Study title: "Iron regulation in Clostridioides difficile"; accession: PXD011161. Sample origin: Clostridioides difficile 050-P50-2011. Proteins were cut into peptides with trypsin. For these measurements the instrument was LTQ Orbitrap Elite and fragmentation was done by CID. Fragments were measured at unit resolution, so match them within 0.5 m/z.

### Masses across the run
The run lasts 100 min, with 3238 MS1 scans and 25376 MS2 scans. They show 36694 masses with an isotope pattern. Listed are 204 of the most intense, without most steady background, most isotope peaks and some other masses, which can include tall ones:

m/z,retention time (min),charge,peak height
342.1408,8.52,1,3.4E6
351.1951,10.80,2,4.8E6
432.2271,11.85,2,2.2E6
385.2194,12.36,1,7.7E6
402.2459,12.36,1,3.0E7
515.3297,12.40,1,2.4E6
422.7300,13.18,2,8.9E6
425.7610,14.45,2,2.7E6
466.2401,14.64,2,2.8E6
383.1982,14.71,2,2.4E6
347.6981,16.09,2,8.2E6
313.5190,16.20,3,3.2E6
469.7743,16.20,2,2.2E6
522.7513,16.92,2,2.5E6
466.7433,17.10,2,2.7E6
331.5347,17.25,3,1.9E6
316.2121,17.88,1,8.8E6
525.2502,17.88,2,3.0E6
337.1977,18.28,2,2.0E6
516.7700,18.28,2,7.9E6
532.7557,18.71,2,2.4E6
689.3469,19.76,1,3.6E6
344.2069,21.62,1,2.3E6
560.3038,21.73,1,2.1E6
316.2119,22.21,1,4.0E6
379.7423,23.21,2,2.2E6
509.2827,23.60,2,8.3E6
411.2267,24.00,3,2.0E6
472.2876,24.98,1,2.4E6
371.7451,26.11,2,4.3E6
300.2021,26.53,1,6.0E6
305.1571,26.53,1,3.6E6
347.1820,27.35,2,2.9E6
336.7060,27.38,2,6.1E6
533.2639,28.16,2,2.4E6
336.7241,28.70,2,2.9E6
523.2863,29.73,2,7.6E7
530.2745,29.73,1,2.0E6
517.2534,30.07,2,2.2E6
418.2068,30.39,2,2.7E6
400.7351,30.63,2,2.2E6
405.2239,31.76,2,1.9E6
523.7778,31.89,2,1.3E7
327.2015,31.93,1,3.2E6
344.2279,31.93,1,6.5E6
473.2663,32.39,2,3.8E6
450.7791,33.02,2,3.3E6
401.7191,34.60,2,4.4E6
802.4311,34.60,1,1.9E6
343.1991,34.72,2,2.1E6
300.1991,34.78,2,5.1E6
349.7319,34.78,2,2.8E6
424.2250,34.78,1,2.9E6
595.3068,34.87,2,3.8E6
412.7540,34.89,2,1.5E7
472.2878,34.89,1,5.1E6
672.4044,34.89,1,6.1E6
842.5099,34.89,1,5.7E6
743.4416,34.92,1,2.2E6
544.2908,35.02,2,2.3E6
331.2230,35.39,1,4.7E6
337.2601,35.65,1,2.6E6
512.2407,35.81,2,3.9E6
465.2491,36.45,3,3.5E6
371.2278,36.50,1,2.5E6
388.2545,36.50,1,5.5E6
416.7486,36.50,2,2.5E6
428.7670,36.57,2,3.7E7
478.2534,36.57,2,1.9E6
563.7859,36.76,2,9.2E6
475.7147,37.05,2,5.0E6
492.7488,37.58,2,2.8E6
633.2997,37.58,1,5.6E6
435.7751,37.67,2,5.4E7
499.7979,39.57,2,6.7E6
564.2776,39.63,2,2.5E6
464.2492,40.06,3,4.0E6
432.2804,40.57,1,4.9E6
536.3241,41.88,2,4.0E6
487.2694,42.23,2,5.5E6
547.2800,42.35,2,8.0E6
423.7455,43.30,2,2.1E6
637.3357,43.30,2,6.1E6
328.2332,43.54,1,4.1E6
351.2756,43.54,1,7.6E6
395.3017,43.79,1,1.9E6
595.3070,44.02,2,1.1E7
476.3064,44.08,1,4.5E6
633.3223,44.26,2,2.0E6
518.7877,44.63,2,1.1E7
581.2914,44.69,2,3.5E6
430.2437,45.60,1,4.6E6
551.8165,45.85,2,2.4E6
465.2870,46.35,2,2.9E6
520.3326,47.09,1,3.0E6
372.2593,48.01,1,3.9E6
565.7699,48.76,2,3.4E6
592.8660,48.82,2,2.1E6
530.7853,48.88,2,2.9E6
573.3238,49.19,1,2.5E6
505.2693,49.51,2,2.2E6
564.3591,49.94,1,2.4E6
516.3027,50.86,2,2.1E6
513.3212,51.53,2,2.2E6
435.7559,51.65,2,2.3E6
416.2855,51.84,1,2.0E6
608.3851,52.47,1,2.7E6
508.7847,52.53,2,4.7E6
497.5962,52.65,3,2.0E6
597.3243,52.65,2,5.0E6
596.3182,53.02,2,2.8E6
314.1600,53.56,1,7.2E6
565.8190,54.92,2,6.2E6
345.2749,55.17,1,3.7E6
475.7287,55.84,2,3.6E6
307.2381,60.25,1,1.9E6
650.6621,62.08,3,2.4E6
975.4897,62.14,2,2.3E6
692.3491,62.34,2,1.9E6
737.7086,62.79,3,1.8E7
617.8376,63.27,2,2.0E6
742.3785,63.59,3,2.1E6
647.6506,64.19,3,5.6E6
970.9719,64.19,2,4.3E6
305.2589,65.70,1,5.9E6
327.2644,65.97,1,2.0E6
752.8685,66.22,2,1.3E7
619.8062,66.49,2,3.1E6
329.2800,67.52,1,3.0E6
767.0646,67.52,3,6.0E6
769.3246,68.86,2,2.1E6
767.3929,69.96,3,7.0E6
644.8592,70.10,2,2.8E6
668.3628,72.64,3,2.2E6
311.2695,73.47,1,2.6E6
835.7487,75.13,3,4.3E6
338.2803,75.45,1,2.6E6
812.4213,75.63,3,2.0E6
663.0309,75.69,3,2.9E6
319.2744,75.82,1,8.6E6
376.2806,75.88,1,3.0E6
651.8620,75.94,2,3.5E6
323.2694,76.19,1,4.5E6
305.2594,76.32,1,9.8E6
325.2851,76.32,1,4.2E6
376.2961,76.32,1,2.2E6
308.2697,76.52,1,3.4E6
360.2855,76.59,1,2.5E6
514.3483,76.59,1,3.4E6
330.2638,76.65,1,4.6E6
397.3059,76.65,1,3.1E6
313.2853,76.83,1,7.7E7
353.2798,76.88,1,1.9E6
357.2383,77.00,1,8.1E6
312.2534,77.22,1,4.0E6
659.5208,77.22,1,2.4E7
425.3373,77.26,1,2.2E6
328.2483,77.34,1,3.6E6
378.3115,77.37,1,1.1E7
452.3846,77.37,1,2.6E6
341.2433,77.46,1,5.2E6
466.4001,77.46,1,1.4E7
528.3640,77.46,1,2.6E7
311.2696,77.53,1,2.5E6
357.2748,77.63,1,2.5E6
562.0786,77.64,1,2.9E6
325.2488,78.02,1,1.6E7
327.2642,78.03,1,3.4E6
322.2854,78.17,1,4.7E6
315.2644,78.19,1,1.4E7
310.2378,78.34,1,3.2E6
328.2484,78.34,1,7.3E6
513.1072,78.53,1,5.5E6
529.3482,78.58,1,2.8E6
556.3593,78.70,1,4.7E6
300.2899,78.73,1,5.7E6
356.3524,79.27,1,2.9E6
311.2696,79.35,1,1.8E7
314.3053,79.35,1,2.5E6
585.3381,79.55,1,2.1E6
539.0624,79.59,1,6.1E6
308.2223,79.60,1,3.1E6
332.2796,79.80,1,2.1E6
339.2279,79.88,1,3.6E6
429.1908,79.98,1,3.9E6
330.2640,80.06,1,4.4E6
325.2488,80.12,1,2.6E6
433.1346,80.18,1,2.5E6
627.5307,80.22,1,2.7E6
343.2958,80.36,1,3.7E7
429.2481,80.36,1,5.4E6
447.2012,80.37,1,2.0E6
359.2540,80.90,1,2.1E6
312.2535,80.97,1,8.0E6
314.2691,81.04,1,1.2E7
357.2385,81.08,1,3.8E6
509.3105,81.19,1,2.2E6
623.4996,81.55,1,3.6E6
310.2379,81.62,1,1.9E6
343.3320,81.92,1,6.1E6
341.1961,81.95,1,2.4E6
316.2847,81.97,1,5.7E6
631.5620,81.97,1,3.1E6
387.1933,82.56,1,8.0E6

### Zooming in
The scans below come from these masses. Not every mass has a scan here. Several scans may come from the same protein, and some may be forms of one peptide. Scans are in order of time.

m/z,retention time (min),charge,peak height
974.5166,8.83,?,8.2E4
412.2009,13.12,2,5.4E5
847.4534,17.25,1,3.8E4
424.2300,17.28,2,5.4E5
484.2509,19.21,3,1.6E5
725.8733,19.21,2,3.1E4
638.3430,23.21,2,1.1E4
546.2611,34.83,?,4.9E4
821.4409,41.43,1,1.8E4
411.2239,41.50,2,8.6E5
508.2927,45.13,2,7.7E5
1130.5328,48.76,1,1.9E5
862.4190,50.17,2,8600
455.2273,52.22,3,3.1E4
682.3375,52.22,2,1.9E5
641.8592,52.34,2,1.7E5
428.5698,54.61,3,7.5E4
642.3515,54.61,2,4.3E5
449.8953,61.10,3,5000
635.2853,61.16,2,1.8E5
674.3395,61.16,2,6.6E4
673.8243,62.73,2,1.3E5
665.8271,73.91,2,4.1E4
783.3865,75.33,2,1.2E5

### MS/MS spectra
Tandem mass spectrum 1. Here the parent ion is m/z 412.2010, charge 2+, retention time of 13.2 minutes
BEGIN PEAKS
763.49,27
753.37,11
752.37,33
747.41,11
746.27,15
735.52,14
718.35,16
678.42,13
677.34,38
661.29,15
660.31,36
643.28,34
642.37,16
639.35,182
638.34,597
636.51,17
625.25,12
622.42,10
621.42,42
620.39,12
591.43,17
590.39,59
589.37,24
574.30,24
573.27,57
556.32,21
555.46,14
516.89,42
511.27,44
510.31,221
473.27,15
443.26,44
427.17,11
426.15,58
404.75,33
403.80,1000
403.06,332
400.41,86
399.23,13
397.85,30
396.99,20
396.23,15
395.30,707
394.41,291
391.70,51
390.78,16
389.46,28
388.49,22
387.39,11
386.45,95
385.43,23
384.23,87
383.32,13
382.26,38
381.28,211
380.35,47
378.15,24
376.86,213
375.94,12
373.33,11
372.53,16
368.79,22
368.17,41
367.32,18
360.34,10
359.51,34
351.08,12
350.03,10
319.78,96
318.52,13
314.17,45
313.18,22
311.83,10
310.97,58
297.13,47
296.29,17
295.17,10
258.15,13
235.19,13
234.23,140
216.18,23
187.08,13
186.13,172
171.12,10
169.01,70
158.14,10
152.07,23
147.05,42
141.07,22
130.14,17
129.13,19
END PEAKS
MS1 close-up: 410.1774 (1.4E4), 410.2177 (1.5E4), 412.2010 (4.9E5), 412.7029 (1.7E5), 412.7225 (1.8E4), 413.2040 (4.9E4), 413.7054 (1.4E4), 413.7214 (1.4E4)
Matched peaks: 234.23: y2, 381.28: y3, 510.31: y4, 638.34: y5, 319.78: y5(2+), 752.37: y6, 376.86: y6(2+), 186.13: b2, 314.17: b3, 443.26: b4, 590.39: b5, 677.34: b6, 216.18: y2-18, 621.42: y5-17, 297.13: b3-17, 426.15: b4-17, 573.27: b5-17, 660.31: b6-17, 403.06: prec-18(2+), 382.26: y3+i, 427.17: b4-17+i, 511.27: y4+i, 574.30: b5-17+i, 591.43: b5+i, 622.42: y5-17+i, 639.35: y5+i, 661.29: b6-17+i, 678.42: b6+i, 753.37: y6+i
Likeliest peptide: ANQEFSK
P(correct): 99%
Protein: ABC-type transport system, iron-family extracellular substrate-binding protein (CD630_16500, Q186K4)

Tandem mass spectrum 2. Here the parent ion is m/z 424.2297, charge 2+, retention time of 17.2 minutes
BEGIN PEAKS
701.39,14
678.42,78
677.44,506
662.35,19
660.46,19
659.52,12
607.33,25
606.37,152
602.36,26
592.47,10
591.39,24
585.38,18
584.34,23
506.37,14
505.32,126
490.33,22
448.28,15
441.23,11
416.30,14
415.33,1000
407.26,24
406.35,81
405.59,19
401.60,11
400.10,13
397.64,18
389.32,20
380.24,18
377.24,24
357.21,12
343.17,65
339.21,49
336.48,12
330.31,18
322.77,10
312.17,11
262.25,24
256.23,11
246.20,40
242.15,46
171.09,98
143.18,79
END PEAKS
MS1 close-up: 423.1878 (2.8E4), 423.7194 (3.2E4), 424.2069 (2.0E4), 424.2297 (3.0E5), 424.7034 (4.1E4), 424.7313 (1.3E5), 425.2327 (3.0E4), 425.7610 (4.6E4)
Matched peaks: 246.20: y2, 505.32: y5, 606.37: y6, 677.44: y7, 339.21: y7(2+), 171.09: b2, 242.15: b3, 602.36: b7, 584.34: b7-18, 143.18: a2, 415.33: prec-18(2+), 506.37: y5+i, 607.33: y6+i, 678.42: y7+i
Likeliest peptide: GIATGSDVK
P(correct): 99%
Protein: ABC-type transport system, iron-family extracellular substrate-binding protein (CD630_16500, Q186K4)

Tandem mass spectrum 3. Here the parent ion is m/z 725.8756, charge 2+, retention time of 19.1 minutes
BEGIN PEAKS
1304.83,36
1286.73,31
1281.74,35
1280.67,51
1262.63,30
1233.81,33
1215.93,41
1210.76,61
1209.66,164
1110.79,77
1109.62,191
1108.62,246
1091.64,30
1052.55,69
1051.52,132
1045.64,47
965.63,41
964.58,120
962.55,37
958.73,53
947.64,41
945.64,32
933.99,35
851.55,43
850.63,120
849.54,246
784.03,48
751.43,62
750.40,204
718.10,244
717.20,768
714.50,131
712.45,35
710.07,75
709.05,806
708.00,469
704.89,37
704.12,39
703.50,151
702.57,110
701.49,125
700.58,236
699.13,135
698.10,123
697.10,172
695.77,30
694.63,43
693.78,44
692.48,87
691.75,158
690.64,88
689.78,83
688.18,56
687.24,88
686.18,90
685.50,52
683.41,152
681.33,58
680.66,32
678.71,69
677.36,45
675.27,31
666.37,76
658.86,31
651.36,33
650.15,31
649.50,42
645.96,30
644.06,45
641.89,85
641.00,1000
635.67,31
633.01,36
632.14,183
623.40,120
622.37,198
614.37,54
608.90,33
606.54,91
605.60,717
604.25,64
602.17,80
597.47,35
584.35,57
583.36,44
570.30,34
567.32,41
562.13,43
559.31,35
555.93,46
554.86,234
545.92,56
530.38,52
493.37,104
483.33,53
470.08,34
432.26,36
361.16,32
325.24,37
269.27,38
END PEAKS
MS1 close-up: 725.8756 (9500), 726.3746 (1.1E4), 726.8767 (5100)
Against scan 2, the neutral mass is about 603.29 Da heavier. Moved by the same mass, divided by the ion's charge: that scan's y2 to 849.54 (y8 here), y5 to 1108.62 (y11 here), y6 to 1209.66 (y12 here), y7 to 1280.67 (y13 here), y7(2+) to 641.00 (y13(2+) here).
Matched peaks: 493.37: y5, 622.37: y6, 750.40: y7, 849.54: y8, 964.58: y9, 1051.52: y10, 1108.62: y11, 554.86: y11(2+), 1209.66: y12, 605.60: y12(2+), 1280.67: y13, 641.00: y13(2+), 1045.64: b11, 1304.83: b14, 1091.64: y11-17, 1262.63: y13-18, 325.24: b4-18, 584.35: b7-18, 683.41: b8-18, 1286.73: b14-18, 717.20: prec-18(2+), 751.43: y7+i, 850.63: y8+i, 965.63: y9+i, 1052.55: y10+i, 1109.62: y11+i, 1210.76: y12+i, 1281.74: y13+i
Likeliest peptide: GIATGSDVKESSTAK
P(correct): 99%
Protein: ABC-type transport system, iron-family extracellular substrate-binding protein (CD630_16500, Q186K4)

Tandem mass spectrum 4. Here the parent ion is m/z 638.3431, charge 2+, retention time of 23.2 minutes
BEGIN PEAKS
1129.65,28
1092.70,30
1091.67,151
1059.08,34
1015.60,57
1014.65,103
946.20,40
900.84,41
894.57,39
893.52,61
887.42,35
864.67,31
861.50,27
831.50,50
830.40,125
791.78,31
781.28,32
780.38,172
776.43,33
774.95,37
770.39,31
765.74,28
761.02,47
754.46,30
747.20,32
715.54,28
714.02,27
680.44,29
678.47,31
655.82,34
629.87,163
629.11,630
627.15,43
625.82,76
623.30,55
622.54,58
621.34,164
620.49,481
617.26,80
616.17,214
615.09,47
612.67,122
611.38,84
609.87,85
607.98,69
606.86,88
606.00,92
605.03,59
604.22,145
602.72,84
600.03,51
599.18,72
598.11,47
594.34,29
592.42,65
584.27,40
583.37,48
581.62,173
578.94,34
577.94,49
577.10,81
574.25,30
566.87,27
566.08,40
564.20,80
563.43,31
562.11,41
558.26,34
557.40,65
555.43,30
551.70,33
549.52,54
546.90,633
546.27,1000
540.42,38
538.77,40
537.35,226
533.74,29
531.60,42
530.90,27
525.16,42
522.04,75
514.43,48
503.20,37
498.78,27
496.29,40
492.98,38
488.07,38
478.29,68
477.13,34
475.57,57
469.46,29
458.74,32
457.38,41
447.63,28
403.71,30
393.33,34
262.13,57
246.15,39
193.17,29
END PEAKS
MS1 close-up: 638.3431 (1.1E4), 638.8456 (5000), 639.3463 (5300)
Matched peaks: 262.13: y2, 592.42: y5, 780.38: y7, 893.52: y8, 1091.67: y10, 546.27: y10(2+), 496.29: b5, 583.37: b6, 1014.65: b10, 1129.65: b11, 537.35: y10-18(2+), 478.29: b5-18, 629.11: prec-18(2+), 781.28: y7+i, 894.57: y8+i, 1015.60: b10+i, 1092.70: y10+i
Likeliest peptide: IAPTISTSKDDK
P(correct): 99%
Protein: ABC-type transport system, iron-family extracellular substrate-binding protein (CD630_16500, Q186K4)

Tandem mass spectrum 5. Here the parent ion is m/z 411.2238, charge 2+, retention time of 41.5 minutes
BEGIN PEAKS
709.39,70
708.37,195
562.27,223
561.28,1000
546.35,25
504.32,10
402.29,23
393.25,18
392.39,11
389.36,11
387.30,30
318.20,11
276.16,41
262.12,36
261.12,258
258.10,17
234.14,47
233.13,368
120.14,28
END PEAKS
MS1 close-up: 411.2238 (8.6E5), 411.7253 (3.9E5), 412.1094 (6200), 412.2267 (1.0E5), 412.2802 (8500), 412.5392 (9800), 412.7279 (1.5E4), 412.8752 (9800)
Matched peaks: 276.16: y2, 504.32: y4, 561.28: y5, 708.37: y6, 261.12: b2, 318.20: b3, 546.35: b5, 387.30: y3-18, 233.13: a2, 402.29: prec-18(2+), 120.14: imm(F), 562.27: y5+i, 709.39: y6+i
Likeliest peptide: IFGVEEK
P(correct): 98%
Protein: ABC-type transport system, iron-family extracellular substrate-binding protein (CD630_16500, Q186K4)

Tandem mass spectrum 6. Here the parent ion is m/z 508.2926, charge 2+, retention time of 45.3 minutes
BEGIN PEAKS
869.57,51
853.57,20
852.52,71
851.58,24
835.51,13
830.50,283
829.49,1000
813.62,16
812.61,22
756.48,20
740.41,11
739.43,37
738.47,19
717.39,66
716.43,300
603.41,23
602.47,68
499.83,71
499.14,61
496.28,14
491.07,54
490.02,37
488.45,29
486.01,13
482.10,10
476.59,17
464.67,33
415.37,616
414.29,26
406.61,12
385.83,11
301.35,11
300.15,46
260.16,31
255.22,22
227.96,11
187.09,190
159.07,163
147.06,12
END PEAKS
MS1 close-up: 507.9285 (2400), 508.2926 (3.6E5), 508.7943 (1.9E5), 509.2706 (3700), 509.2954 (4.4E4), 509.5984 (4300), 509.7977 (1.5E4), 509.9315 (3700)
Matched peaks: 260.16: y2, 488.45: y4, 602.47: y5, 716.43: y6, 829.49: y7, 415.37: y7(2+), 187.09: b2, 300.15: b3, 414.29: b4, 869.57: b8, 812.61: y7-17, 739.43: b7-17, 851.58: b8-18, 852.52: b8-17, 159.07: a2, 603.41: y5+i, 717.39: y6+i, 740.41: b7-17+i, 830.50: y7+i, 853.57: b8-17+i
Likeliest peptide: SVLNNDIIK
P(correct): 99%
Protein: ABC-type transport system, iron-family extracellular substrate-binding protein (CD630_16500, Q186K4)

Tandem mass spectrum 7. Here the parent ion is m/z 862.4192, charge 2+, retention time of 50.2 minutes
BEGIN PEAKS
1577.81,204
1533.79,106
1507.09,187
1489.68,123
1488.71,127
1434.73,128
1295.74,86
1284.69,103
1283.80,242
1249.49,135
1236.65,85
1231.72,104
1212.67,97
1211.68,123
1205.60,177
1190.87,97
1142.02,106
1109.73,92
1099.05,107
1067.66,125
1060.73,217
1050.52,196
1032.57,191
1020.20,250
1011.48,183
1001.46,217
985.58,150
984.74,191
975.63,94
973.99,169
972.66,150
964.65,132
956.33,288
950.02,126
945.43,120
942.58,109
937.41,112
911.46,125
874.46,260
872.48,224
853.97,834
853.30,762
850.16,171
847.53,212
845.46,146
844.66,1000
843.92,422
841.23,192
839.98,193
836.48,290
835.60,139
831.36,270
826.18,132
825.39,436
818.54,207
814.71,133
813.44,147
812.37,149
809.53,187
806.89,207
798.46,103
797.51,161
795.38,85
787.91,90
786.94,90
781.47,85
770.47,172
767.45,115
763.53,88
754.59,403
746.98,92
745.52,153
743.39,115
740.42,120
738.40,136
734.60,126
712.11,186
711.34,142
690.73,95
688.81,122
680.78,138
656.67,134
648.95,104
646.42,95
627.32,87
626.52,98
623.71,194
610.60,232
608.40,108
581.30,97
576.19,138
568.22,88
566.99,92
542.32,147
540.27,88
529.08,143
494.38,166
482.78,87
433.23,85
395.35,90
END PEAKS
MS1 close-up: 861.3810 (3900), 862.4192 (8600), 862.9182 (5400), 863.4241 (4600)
Matched peaks: 494.38: y4, 770.47: y6, 984.74: y8, 1283.80: y11, 754.59: y13(2+), 626.52: b6, 740.42: b7, 1577.81: b14, 608.40: b6-18, 836.48: b8-17, 937.41: b9-17, 1488.71: b13-18, 985.58: y8+i, 1284.69: y11+i, 1489.68: b13-18+i
Likeliest peptide: ESSHGQNITFEYIAK
P(correct): 99%
Protein: ABC-type transport system, iron-family extracellular substrate-binding protein (CD630_16500, Q186K4)

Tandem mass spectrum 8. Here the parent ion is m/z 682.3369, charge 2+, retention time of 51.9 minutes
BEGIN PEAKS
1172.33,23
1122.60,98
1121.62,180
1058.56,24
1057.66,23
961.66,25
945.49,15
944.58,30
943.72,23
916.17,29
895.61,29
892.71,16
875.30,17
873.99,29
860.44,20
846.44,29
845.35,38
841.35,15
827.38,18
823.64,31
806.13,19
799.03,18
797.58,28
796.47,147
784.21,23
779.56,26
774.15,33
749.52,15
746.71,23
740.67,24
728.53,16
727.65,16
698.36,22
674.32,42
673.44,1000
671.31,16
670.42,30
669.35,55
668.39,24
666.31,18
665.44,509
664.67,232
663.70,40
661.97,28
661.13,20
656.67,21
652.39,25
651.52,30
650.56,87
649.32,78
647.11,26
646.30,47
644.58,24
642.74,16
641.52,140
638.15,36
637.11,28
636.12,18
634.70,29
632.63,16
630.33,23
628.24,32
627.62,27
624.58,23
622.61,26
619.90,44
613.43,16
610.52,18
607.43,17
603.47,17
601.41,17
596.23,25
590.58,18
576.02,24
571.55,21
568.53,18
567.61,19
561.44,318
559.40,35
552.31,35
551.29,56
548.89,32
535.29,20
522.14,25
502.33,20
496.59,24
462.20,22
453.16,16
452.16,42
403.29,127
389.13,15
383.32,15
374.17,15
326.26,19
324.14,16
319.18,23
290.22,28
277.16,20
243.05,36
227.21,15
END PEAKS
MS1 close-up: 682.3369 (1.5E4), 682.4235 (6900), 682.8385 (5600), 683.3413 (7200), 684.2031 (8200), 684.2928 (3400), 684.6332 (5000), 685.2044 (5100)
Matched peaks: 290.22: y2, 403.29: y3, 502.33: y4, 649.32: y5, 796.47: y6, 895.61: y7, 1121.62: y9, 561.44: y9(2+), 452.16: b4-17, 551.29: b5-17, 698.36: b6-17, 845.35: b7-17, 673.44: prec-18(2+), 453.16: b4-17+i, 797.58: y6+i, 1122.60: y9+i
Likeliest peptide: QNPEVM[Oxidation]FVIDR
P(correct): 99%
Protein: ABC-type transport system, iron-family extracellular substrate-binding protein (CD630_16500, Q186K4)

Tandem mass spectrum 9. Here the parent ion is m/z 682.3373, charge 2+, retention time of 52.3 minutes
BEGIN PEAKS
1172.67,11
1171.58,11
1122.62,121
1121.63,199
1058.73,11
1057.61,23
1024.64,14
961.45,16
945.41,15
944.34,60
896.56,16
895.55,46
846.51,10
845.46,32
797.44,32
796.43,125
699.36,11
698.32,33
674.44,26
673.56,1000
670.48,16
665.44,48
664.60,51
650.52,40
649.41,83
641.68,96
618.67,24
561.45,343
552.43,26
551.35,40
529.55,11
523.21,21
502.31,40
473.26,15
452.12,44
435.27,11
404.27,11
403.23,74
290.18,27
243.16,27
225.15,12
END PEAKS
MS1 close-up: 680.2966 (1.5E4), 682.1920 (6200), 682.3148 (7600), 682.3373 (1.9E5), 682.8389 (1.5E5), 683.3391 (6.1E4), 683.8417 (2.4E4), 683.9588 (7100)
Same precursor as scan 8 and at about the same time. Shared peaks include scan 8's y2, y3, y4, y5, y6, y7, y9 and y9(2+).
Matched peaks: 290.18: y2, 403.23: y3, 502.31: y4, 649.41: y5, 796.43: y6, 895.55: y7, 1121.63: y9, 561.45: y9(2+), 243.16: b2, 961.45: b8, 225.15: b2-18, 452.12: b4-17, 551.35: b5-17, 698.32: b6-17, 845.46: b7-17, 944.34: b8-17, 1057.61: b9-17, 1171.58: b10-18, 673.56: prec-18(2+), 404.27: y3+i, 650.52: y5+i, 699.36: b6-17+i, 797.44: y6+i, 846.51: b7-17+i, 896.56: y7+i, 945.41: b8-17+i, 1058.73: b9-17+i, 1122.62: y9+i
Likeliest peptide: QNPEVM[Oxidation]FVIDR
P(correct): 99%
Protein: ABC-type transport system, iron-family extracellular substrate-binding protein (CD630_16500, Q186K4)

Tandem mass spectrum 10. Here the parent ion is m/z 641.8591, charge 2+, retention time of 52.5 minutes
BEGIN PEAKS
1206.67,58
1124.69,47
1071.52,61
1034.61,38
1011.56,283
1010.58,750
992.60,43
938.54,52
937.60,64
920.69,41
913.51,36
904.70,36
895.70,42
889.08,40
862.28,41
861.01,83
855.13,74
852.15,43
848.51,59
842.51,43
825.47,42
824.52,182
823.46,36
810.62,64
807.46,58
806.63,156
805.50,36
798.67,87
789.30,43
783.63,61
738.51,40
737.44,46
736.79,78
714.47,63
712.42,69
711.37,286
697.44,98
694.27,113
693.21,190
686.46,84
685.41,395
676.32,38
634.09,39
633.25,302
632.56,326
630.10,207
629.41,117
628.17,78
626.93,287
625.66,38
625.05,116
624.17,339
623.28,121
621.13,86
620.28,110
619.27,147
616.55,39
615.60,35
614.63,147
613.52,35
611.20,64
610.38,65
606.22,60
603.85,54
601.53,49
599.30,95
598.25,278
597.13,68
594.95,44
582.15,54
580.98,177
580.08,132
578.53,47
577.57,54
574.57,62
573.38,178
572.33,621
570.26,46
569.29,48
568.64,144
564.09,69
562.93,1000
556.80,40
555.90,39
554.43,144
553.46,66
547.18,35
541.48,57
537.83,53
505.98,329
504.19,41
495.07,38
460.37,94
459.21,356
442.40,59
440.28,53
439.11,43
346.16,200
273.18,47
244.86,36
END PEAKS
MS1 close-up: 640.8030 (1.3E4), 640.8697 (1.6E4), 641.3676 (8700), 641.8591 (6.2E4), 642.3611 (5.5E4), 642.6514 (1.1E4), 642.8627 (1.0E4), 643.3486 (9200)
Matched peaks: 346.16: y3, 459.21: y4, 572.33: y5, 685.41: y6, 913.51: y8, 1010.58: y9, 505.98: y9(2+), 1124.69: y10, 562.93: y10(2+), 273.18: b3, 598.25: b6, 711.37: b7, 824.52: b8, 937.60: b9, 992.60: y9-18, 1034.61: b10-17, 632.56: prec-18(2+), 460.37: y4+i, 573.38: y5+i, 599.30: b6+i, 686.46: y6+i, 712.42: b7+i, 825.47: b8+i, 1011.56: y9+i
Likeliest peptide: SANPDLIIINGR
P(correct): 99%
Protein: ABC-type transport system, iron-family extracellular substrate-binding protein (CD630_16500, Q186K4)

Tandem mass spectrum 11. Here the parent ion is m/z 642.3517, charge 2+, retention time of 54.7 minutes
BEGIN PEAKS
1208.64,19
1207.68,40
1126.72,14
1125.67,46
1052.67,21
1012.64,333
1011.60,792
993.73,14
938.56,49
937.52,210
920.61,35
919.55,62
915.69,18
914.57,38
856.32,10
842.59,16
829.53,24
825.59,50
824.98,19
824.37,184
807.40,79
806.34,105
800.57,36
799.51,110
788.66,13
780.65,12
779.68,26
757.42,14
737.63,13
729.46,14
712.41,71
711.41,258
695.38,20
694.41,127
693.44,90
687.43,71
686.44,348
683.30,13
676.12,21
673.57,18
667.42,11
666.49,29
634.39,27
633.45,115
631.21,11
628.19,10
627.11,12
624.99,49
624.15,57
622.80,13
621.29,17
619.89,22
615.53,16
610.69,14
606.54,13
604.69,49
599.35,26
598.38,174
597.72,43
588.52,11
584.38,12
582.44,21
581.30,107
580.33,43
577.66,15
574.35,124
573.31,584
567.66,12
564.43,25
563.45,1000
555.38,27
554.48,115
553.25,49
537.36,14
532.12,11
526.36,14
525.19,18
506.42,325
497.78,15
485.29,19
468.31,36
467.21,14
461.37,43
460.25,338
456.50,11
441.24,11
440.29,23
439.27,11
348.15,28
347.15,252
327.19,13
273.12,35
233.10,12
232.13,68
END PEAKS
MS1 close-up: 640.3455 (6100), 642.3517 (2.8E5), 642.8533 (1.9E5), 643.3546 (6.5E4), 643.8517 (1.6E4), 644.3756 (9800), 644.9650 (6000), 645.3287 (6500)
Compared with scan 10, this peptide measures about 0.99 Da heavier. The peaks in common include that scan's b3, b6, b7, b8, b9 and y9(2+).
Matched peaks: 232.13: y2, 347.15: y3, 460.25: y4, 573.31: y5, 686.44: y6, 799.51: y7, 914.57: y8, 1011.60: y9, 506.42: y9(2+), 1125.67: y10, 563.45: y10(2+), 273.12: b3, 598.38: b6, 711.41: b7, 824.37: b8, 937.52: b9, 1052.67: b10, 554.48: y10-18(2+), 468.31: b5-17, 580.33: b6-18, 581.30: b6-17, 693.44: b7-18, 694.41: b7-17, 806.34: b8-18, 919.55: b9-18, 633.45: prec-18(2+), 461.37: y4+i, 574.35: y5+i, 582.44: b6-17+i, 599.35: b6+i, 687.43: y6+i, 695.38: b7-17+i, 712.41: b7+i, 800.57: y7+i, 915.69: y8+i, 938.56: b9+i, 1012.64: y9+i, 1126.72: y10+i
Likeliest peptide: SANPDLIIIN[Deamidated]GR
P(correct): 98%
Protein: ABC-type transport system, iron-family extracellular substrate-binding protein (CD630_16500, Q186K4)

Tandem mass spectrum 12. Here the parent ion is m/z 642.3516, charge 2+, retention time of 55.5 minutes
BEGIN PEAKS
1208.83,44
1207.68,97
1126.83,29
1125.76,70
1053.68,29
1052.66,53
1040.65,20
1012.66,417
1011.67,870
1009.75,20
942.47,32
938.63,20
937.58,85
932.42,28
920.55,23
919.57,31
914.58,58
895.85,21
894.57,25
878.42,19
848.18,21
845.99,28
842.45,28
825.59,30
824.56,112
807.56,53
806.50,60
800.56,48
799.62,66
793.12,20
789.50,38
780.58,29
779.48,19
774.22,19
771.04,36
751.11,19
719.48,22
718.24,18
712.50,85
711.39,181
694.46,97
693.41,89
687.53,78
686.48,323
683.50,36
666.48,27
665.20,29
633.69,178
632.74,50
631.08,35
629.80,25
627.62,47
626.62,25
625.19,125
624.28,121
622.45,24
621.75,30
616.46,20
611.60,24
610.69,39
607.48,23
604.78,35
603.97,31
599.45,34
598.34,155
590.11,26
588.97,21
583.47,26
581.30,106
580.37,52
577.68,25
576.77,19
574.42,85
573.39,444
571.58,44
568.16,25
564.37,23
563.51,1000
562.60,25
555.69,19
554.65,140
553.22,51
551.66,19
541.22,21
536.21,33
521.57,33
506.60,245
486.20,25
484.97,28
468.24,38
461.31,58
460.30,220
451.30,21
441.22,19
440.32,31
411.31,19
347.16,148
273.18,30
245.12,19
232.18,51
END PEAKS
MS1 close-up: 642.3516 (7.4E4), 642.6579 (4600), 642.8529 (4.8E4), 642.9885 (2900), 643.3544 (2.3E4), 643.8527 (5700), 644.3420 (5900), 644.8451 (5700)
The same precursor as scan 11. Recurring here: scan 11's y5, y6, y7, y8, y9, y9(2+), y10 and y10(2+).
Matched peaks: 232.18: y2, 347.16: y3, 460.30: y4, 573.39: y5, 686.48: y6, 799.62: y7, 914.58: y8, 1011.67: y9, 506.60: y9(2+), 1125.76: y10, 563.51: y10(2+), 273.18: b3, 598.34: b6, 711.39: b7, 824.56: b8, 937.58: b9, 1052.66: b10, 468.24: b5-17, 580.37: b6-18, 581.30: b6-17, 693.41: b7-18, 694.46: b7-17, 806.50: b8-18, 919.57: b9-18, 245.12: a3, 633.69: prec-18(2+), 461.31: y4+i, 574.42: y5+i, 599.45: b6+i, 687.53: y6+i, 712.50: b7+i, 825.59: b8+i, 938.63: b9+i, 1012.66: y9+i, 1053.68: b10+i, 1126.83: y10+i
Likeliest peptide: SANPDLIIIN[Deamidated]GR
P(correct): 99%
Protein: ABC-type transport system, iron-family extracellular substrate-binding protein (CD630_16500, Q186K4)

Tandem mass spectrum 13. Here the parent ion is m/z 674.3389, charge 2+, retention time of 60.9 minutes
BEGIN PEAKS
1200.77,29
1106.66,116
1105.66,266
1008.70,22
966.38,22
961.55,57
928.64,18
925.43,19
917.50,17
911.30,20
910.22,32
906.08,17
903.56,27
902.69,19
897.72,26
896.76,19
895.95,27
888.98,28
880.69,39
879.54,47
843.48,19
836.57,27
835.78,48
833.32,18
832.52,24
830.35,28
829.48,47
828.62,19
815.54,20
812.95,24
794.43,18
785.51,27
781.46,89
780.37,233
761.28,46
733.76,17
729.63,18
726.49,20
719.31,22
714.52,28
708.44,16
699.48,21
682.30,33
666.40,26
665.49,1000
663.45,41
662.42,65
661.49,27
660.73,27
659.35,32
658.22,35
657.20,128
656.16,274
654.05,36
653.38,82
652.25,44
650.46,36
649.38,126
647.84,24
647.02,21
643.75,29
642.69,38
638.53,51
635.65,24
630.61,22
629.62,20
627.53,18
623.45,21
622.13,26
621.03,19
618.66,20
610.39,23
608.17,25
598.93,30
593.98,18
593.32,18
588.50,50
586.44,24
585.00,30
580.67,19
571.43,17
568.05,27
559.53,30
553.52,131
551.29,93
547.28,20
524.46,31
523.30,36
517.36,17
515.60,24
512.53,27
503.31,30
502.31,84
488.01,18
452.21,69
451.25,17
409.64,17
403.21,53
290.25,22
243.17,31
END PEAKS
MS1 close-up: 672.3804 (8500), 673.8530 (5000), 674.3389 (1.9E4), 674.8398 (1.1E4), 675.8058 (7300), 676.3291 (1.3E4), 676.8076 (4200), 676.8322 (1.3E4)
Relative to scan 8, the neutral mass is about 16.00 Da lighter. The peaks in common include that scan's y2, y3, y4 and y5. Shifted by that mass, divided by the ion's charge: scan 8's y6 to 780.37, y7 to 879.54, y9 to 1105.66, y9(2+) to 553.52.
Matched peaks: 290.25: y2, 403.21: y3, 502.31: y4, 649.38: y5, 780.37: y6, 879.54: y7, 1105.66: y9, 553.52: y9(2+), 243.17: b2, 452.21: b4-17, 551.29: b5-17, 682.30: b6-17, 665.49: prec-18(2+), 503.31: y4+i, 650.46: y5+i, 781.46: y6+i, 1106.66: y9+i
Likeliest peptide: QNPEVMFVIDR
P(correct): 99%
Protein: ABC-type transport system, iron-family extracellular substrate-binding protein (CD630_16500, Q186K4)

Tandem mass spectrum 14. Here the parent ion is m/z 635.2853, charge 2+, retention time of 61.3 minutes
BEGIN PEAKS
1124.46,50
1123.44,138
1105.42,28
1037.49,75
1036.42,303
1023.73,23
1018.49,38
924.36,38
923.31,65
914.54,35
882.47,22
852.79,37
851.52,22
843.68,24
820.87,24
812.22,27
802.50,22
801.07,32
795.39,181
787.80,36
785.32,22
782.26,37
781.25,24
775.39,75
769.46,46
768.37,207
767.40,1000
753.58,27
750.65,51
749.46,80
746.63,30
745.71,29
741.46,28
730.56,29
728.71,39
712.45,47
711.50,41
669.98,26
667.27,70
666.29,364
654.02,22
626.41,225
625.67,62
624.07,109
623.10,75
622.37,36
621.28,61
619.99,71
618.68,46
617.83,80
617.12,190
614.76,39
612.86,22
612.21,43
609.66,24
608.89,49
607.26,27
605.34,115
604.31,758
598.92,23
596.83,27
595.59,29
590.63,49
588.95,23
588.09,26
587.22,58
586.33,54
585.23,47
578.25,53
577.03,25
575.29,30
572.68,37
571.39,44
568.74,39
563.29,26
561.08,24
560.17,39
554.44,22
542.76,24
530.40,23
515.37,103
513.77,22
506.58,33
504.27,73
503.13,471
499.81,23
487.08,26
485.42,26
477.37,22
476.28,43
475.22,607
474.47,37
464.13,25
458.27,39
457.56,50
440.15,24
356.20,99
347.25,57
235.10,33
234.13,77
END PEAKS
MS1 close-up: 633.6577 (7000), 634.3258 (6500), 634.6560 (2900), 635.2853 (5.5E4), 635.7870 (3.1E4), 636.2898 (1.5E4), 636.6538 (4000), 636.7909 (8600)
Matched peaks: 234.13: y2, 347.25: y3, 475.22: y4, 604.31: y5, 767.40: y6, 914.54: y7, 515.37: y8(2+), 356.20: b3, 503.13: b4, 666.29: b5, 795.39: b6, 923.31: b7, 1036.42: b8, 1123.44: b9, 586.33: y5-18, 1018.49: b8-18, 1105.42: b9-18, 626.41: prec-18(2+), 476.28: y4+i, 504.27: b4+i, 605.34: y5+i, 667.27: b5+i, 768.37: y6+i, 924.36: b7+i, 1037.49: b8+i, 1124.46: b9+i
Likeliest peptide: [Gln->pyro-Glu]-QEDFYEQLSK
P(correct): 99%
Protein: ABC-type transport system, iron-family extracellular substrate-binding protein (CD630_16500, Q186K4)

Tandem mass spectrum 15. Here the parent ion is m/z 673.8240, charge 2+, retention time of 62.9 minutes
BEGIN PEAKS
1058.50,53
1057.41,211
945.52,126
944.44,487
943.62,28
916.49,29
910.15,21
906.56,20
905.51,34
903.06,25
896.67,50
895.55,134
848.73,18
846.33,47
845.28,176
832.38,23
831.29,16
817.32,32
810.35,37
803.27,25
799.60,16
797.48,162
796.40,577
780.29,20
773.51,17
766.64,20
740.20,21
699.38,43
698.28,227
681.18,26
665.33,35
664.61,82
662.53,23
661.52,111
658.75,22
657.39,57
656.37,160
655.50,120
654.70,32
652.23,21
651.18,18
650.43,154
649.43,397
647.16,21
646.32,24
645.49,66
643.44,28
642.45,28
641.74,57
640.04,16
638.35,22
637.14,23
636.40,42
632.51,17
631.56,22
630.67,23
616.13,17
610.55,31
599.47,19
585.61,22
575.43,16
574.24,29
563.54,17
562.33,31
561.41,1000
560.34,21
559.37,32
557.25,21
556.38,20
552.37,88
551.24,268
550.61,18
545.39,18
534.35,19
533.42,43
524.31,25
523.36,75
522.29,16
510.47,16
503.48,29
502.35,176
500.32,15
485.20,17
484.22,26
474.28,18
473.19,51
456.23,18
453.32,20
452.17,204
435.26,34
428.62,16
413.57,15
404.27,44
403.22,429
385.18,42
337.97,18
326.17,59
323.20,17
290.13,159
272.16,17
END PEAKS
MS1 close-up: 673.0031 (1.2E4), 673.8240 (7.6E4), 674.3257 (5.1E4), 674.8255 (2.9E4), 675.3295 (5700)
Relative to scan 8, the neutral mass is about 17.03 Da lighter. The peaks in common include that scan's y2, y3, y4, y5, y6, y7 and y9(2+).
Matched peaks: 290.13: y2, 403.22: y3, 502.35: y4, 649.43: y5, 796.40: y6, 895.55: y7, 561.41: y9(2+), 452.17: b4, 551.24: b5, 698.28: b6, 845.28: b7, 944.44: b8, 1057.41: b9, 385.18: y3-18, 681.18: b6-17, 817.32: a7, 664.61: prec-18(2+), 404.27: y3+i, 453.32: b4+i, 503.48: y4+i, 552.37: b5+i, 650.43: y5+i, 699.38: b6+i, 797.48: y6+i, 846.33: b7+i, 896.67: y7+i, 945.52: b8+i, 1058.50: b9+i
Likeliest peptide: [Gln->pyro-Glu]-QNPEVM[Oxidation]FVIDR
P(correct): 99%
Protein: ABC-type transport system, iron-family extracellular substrate-binding protein (CD630_16500, Q186K4)

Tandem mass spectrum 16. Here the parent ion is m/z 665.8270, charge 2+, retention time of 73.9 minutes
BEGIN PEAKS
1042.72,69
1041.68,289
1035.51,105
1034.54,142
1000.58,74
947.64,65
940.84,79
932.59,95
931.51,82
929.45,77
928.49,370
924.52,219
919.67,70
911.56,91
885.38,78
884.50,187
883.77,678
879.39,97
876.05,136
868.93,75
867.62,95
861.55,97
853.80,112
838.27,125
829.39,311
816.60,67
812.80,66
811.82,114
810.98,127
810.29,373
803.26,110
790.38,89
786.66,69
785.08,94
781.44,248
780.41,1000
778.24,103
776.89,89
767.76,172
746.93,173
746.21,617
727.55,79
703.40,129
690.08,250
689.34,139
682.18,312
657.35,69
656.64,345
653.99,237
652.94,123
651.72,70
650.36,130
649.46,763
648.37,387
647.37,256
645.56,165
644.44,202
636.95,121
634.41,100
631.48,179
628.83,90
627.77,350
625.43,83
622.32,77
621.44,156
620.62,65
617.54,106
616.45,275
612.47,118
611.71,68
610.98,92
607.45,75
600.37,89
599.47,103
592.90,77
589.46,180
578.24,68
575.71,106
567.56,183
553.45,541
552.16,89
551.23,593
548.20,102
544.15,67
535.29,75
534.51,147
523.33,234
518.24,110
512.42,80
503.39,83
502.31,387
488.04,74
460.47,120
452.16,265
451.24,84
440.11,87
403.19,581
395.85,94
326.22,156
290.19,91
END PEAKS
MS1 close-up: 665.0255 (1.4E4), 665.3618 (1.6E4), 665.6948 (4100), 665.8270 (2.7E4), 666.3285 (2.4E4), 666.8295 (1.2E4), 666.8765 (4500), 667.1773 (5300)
Compared with scan 15, this peptide measures about 15.99 Da lighter. Shared peaks include scan 15's b4, b5, y2, y3, y4 and y5. Shifted by that mass: that scan's b6 to 682.18, b7 to 829.39, b8 to 928.49, y6 to 780.41, y7 to 879.39.
Matched peaks: 290.19: y2, 403.19: y3, 502.31: y4, 649.46: y5, 780.41: y6, 879.39: y7, 553.45: y9(2+), 452.16: b4, 551.23: b5, 682.18: b6, 829.39: b7, 928.49: b8, 656.64: prec-18(2+), 503.39: y4+i, 552.16: b5+i, 650.36: y5+i, 781.44: y6+i, 929.45: b8+i
Likeliest peptide: [Gln->pyro-Glu]-QNPEVMFVIDR
P(correct): 99%
Protein: ABC-type transport system, iron-family extracellular substrate-binding protein (CD630_16500, Q186K4)

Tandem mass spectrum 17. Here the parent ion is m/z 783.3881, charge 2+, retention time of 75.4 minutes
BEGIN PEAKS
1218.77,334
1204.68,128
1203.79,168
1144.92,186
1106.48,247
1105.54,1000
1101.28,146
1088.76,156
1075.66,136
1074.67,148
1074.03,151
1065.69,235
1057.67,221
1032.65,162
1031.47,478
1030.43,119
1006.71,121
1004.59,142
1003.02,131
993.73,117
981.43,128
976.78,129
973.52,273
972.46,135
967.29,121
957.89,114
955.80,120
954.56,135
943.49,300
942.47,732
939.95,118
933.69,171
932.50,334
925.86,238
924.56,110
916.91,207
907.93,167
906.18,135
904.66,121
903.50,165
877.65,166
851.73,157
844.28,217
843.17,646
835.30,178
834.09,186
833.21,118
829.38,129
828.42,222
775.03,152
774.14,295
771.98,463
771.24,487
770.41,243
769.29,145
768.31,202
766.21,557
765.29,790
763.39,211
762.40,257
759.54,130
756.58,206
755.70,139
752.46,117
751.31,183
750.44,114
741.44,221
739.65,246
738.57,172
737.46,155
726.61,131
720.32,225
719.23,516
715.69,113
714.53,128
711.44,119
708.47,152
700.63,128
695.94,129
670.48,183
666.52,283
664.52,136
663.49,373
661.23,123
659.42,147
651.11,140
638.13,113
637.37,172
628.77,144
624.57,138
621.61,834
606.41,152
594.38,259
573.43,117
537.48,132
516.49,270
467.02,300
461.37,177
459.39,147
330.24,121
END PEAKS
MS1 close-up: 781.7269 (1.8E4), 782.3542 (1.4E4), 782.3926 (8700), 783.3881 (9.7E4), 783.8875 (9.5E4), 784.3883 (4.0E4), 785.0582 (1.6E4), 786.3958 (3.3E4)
Matched peaks: 537.48: y4, 594.38: y5, 741.44: y6, 828.42: y7, 942.47: y8, 1105.54: y9, 1218.77: y10, 461.37: b4, 624.57: b5, 738.57: b6, 972.46: b8, 330.24: b3-18, 606.41: b5-18, 954.56: b8-18, 829.38: y7+i, 943.49: y8+i, 1106.48: y9+i
Likeliest peptide: FSILYNSFGFENK
P(correct): 99%
Protein: ABC-type transport system, iron-family extracellular substrate-binding protein (CD630_16500, Q186K4)

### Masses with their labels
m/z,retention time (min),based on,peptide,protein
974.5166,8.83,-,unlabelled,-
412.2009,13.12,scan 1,ANQEFSK,"ABC-type transport system, iron-family extracellular substrate-binding protein (Q186K4)"
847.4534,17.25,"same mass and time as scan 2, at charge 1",GIATGSDVK,"ABC-type transport system, iron-family extracellular substrate-binding protein (Q186K4)"
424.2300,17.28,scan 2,GIATGSDVK,"ABC-type transport system, iron-family extracellular substrate-binding protein (Q186K4)"
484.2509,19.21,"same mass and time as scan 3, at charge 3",GIATGSDVKESSTAK,"ABC-type transport system, iron-family extracellular substrate-binding protein (Q186K4)"
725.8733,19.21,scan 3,GIATGSDVKESSTAK,"ABC-type transport system, iron-family extracellular substrate-binding protein (Q186K4)"
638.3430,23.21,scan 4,IAPTISTSKDDK,"ABC-type transport system, iron-family extracellular substrate-binding protein (Q186K4)"
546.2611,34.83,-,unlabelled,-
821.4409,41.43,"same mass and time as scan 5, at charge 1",IFGVEEK,"ABC-type transport system, iron-family extracellular substrate-binding protein (Q186K4)"
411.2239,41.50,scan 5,IFGVEEK,"ABC-type transport system, iron-family extracellular substrate-binding protein (Q186K4)"
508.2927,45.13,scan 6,SVLNNDIIK,"ABC-type transport system, iron-family extracellular substrate-binding protein (Q186K4)"
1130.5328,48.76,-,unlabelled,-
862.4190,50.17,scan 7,ESSHGQNITFEYIAK,"ABC-type transport system, iron-family extracellular substrate-binding protein (Q186K4)"
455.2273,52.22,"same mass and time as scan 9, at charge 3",QNPEVM[Oxidation]FVIDR,"ABC-type transport system, iron-family extracellular substrate-binding protein (Q186K4)"
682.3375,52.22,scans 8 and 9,QNPEVM[Oxidation]FVIDR,"ABC-type transport system, iron-family extracellular substrate-binding protein (Q186K4)"
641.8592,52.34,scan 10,SANPDLIIINGR,"ABC-type transport system, iron-family extracellular substrate-binding protein (Q186K4)"
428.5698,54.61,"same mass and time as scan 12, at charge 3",SANPDLIIIN[Deamidated]GR,"ABC-type transport system, iron-family extracellular substrate-binding protein (Q186K4)"
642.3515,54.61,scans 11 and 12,SANPDLIIIN[Deamidated]GR,"ABC-type transport system, iron-family extracellular substrate-binding protein (Q186K4)"
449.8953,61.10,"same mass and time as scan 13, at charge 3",QNPEVMFVIDR,"ABC-type transport system, iron-family extracellular substrate-binding protein (Q186K4)"
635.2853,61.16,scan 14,[Gln->pyro-Glu]-QEDFYEQLSK,"ABC-type transport system, iron-family extracellular substrate-binding protein (Q186K4)"
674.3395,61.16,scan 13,QNPEVMFVIDR,"ABC-type transport system, iron-family extracellular substrate-binding protein (Q186K4)"
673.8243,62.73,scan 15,[Gln->pyro-Glu]-QNPEVM[Oxidation]FVIDR,"ABC-type transport system, iron-family extracellular substrate-binding protein (Q186K4)"
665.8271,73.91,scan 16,[Gln->pyro-Glu]-QNPEVMFVIDR,"ABC-type transport system, iron-family extracellular substrate-binding protein (Q186K4)"
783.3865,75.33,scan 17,FSILYNSFGFENK,"ABC-type transport system, iron-family extracellular substrate-binding protein (Q186K4)"

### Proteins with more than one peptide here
- Scans 1, 2, 3, 4, 5, 6, 7, 8, 9, 10, 11, 12, 13, 14, 15, 16 and 17: 11 peptides of ABC-type transport system, iron-family extracellular substrate-binding protein (CD630_16500, Q186K4). These scans cover residues 114-147, 163-176, 214-226 and 232-281 of its 321 residues.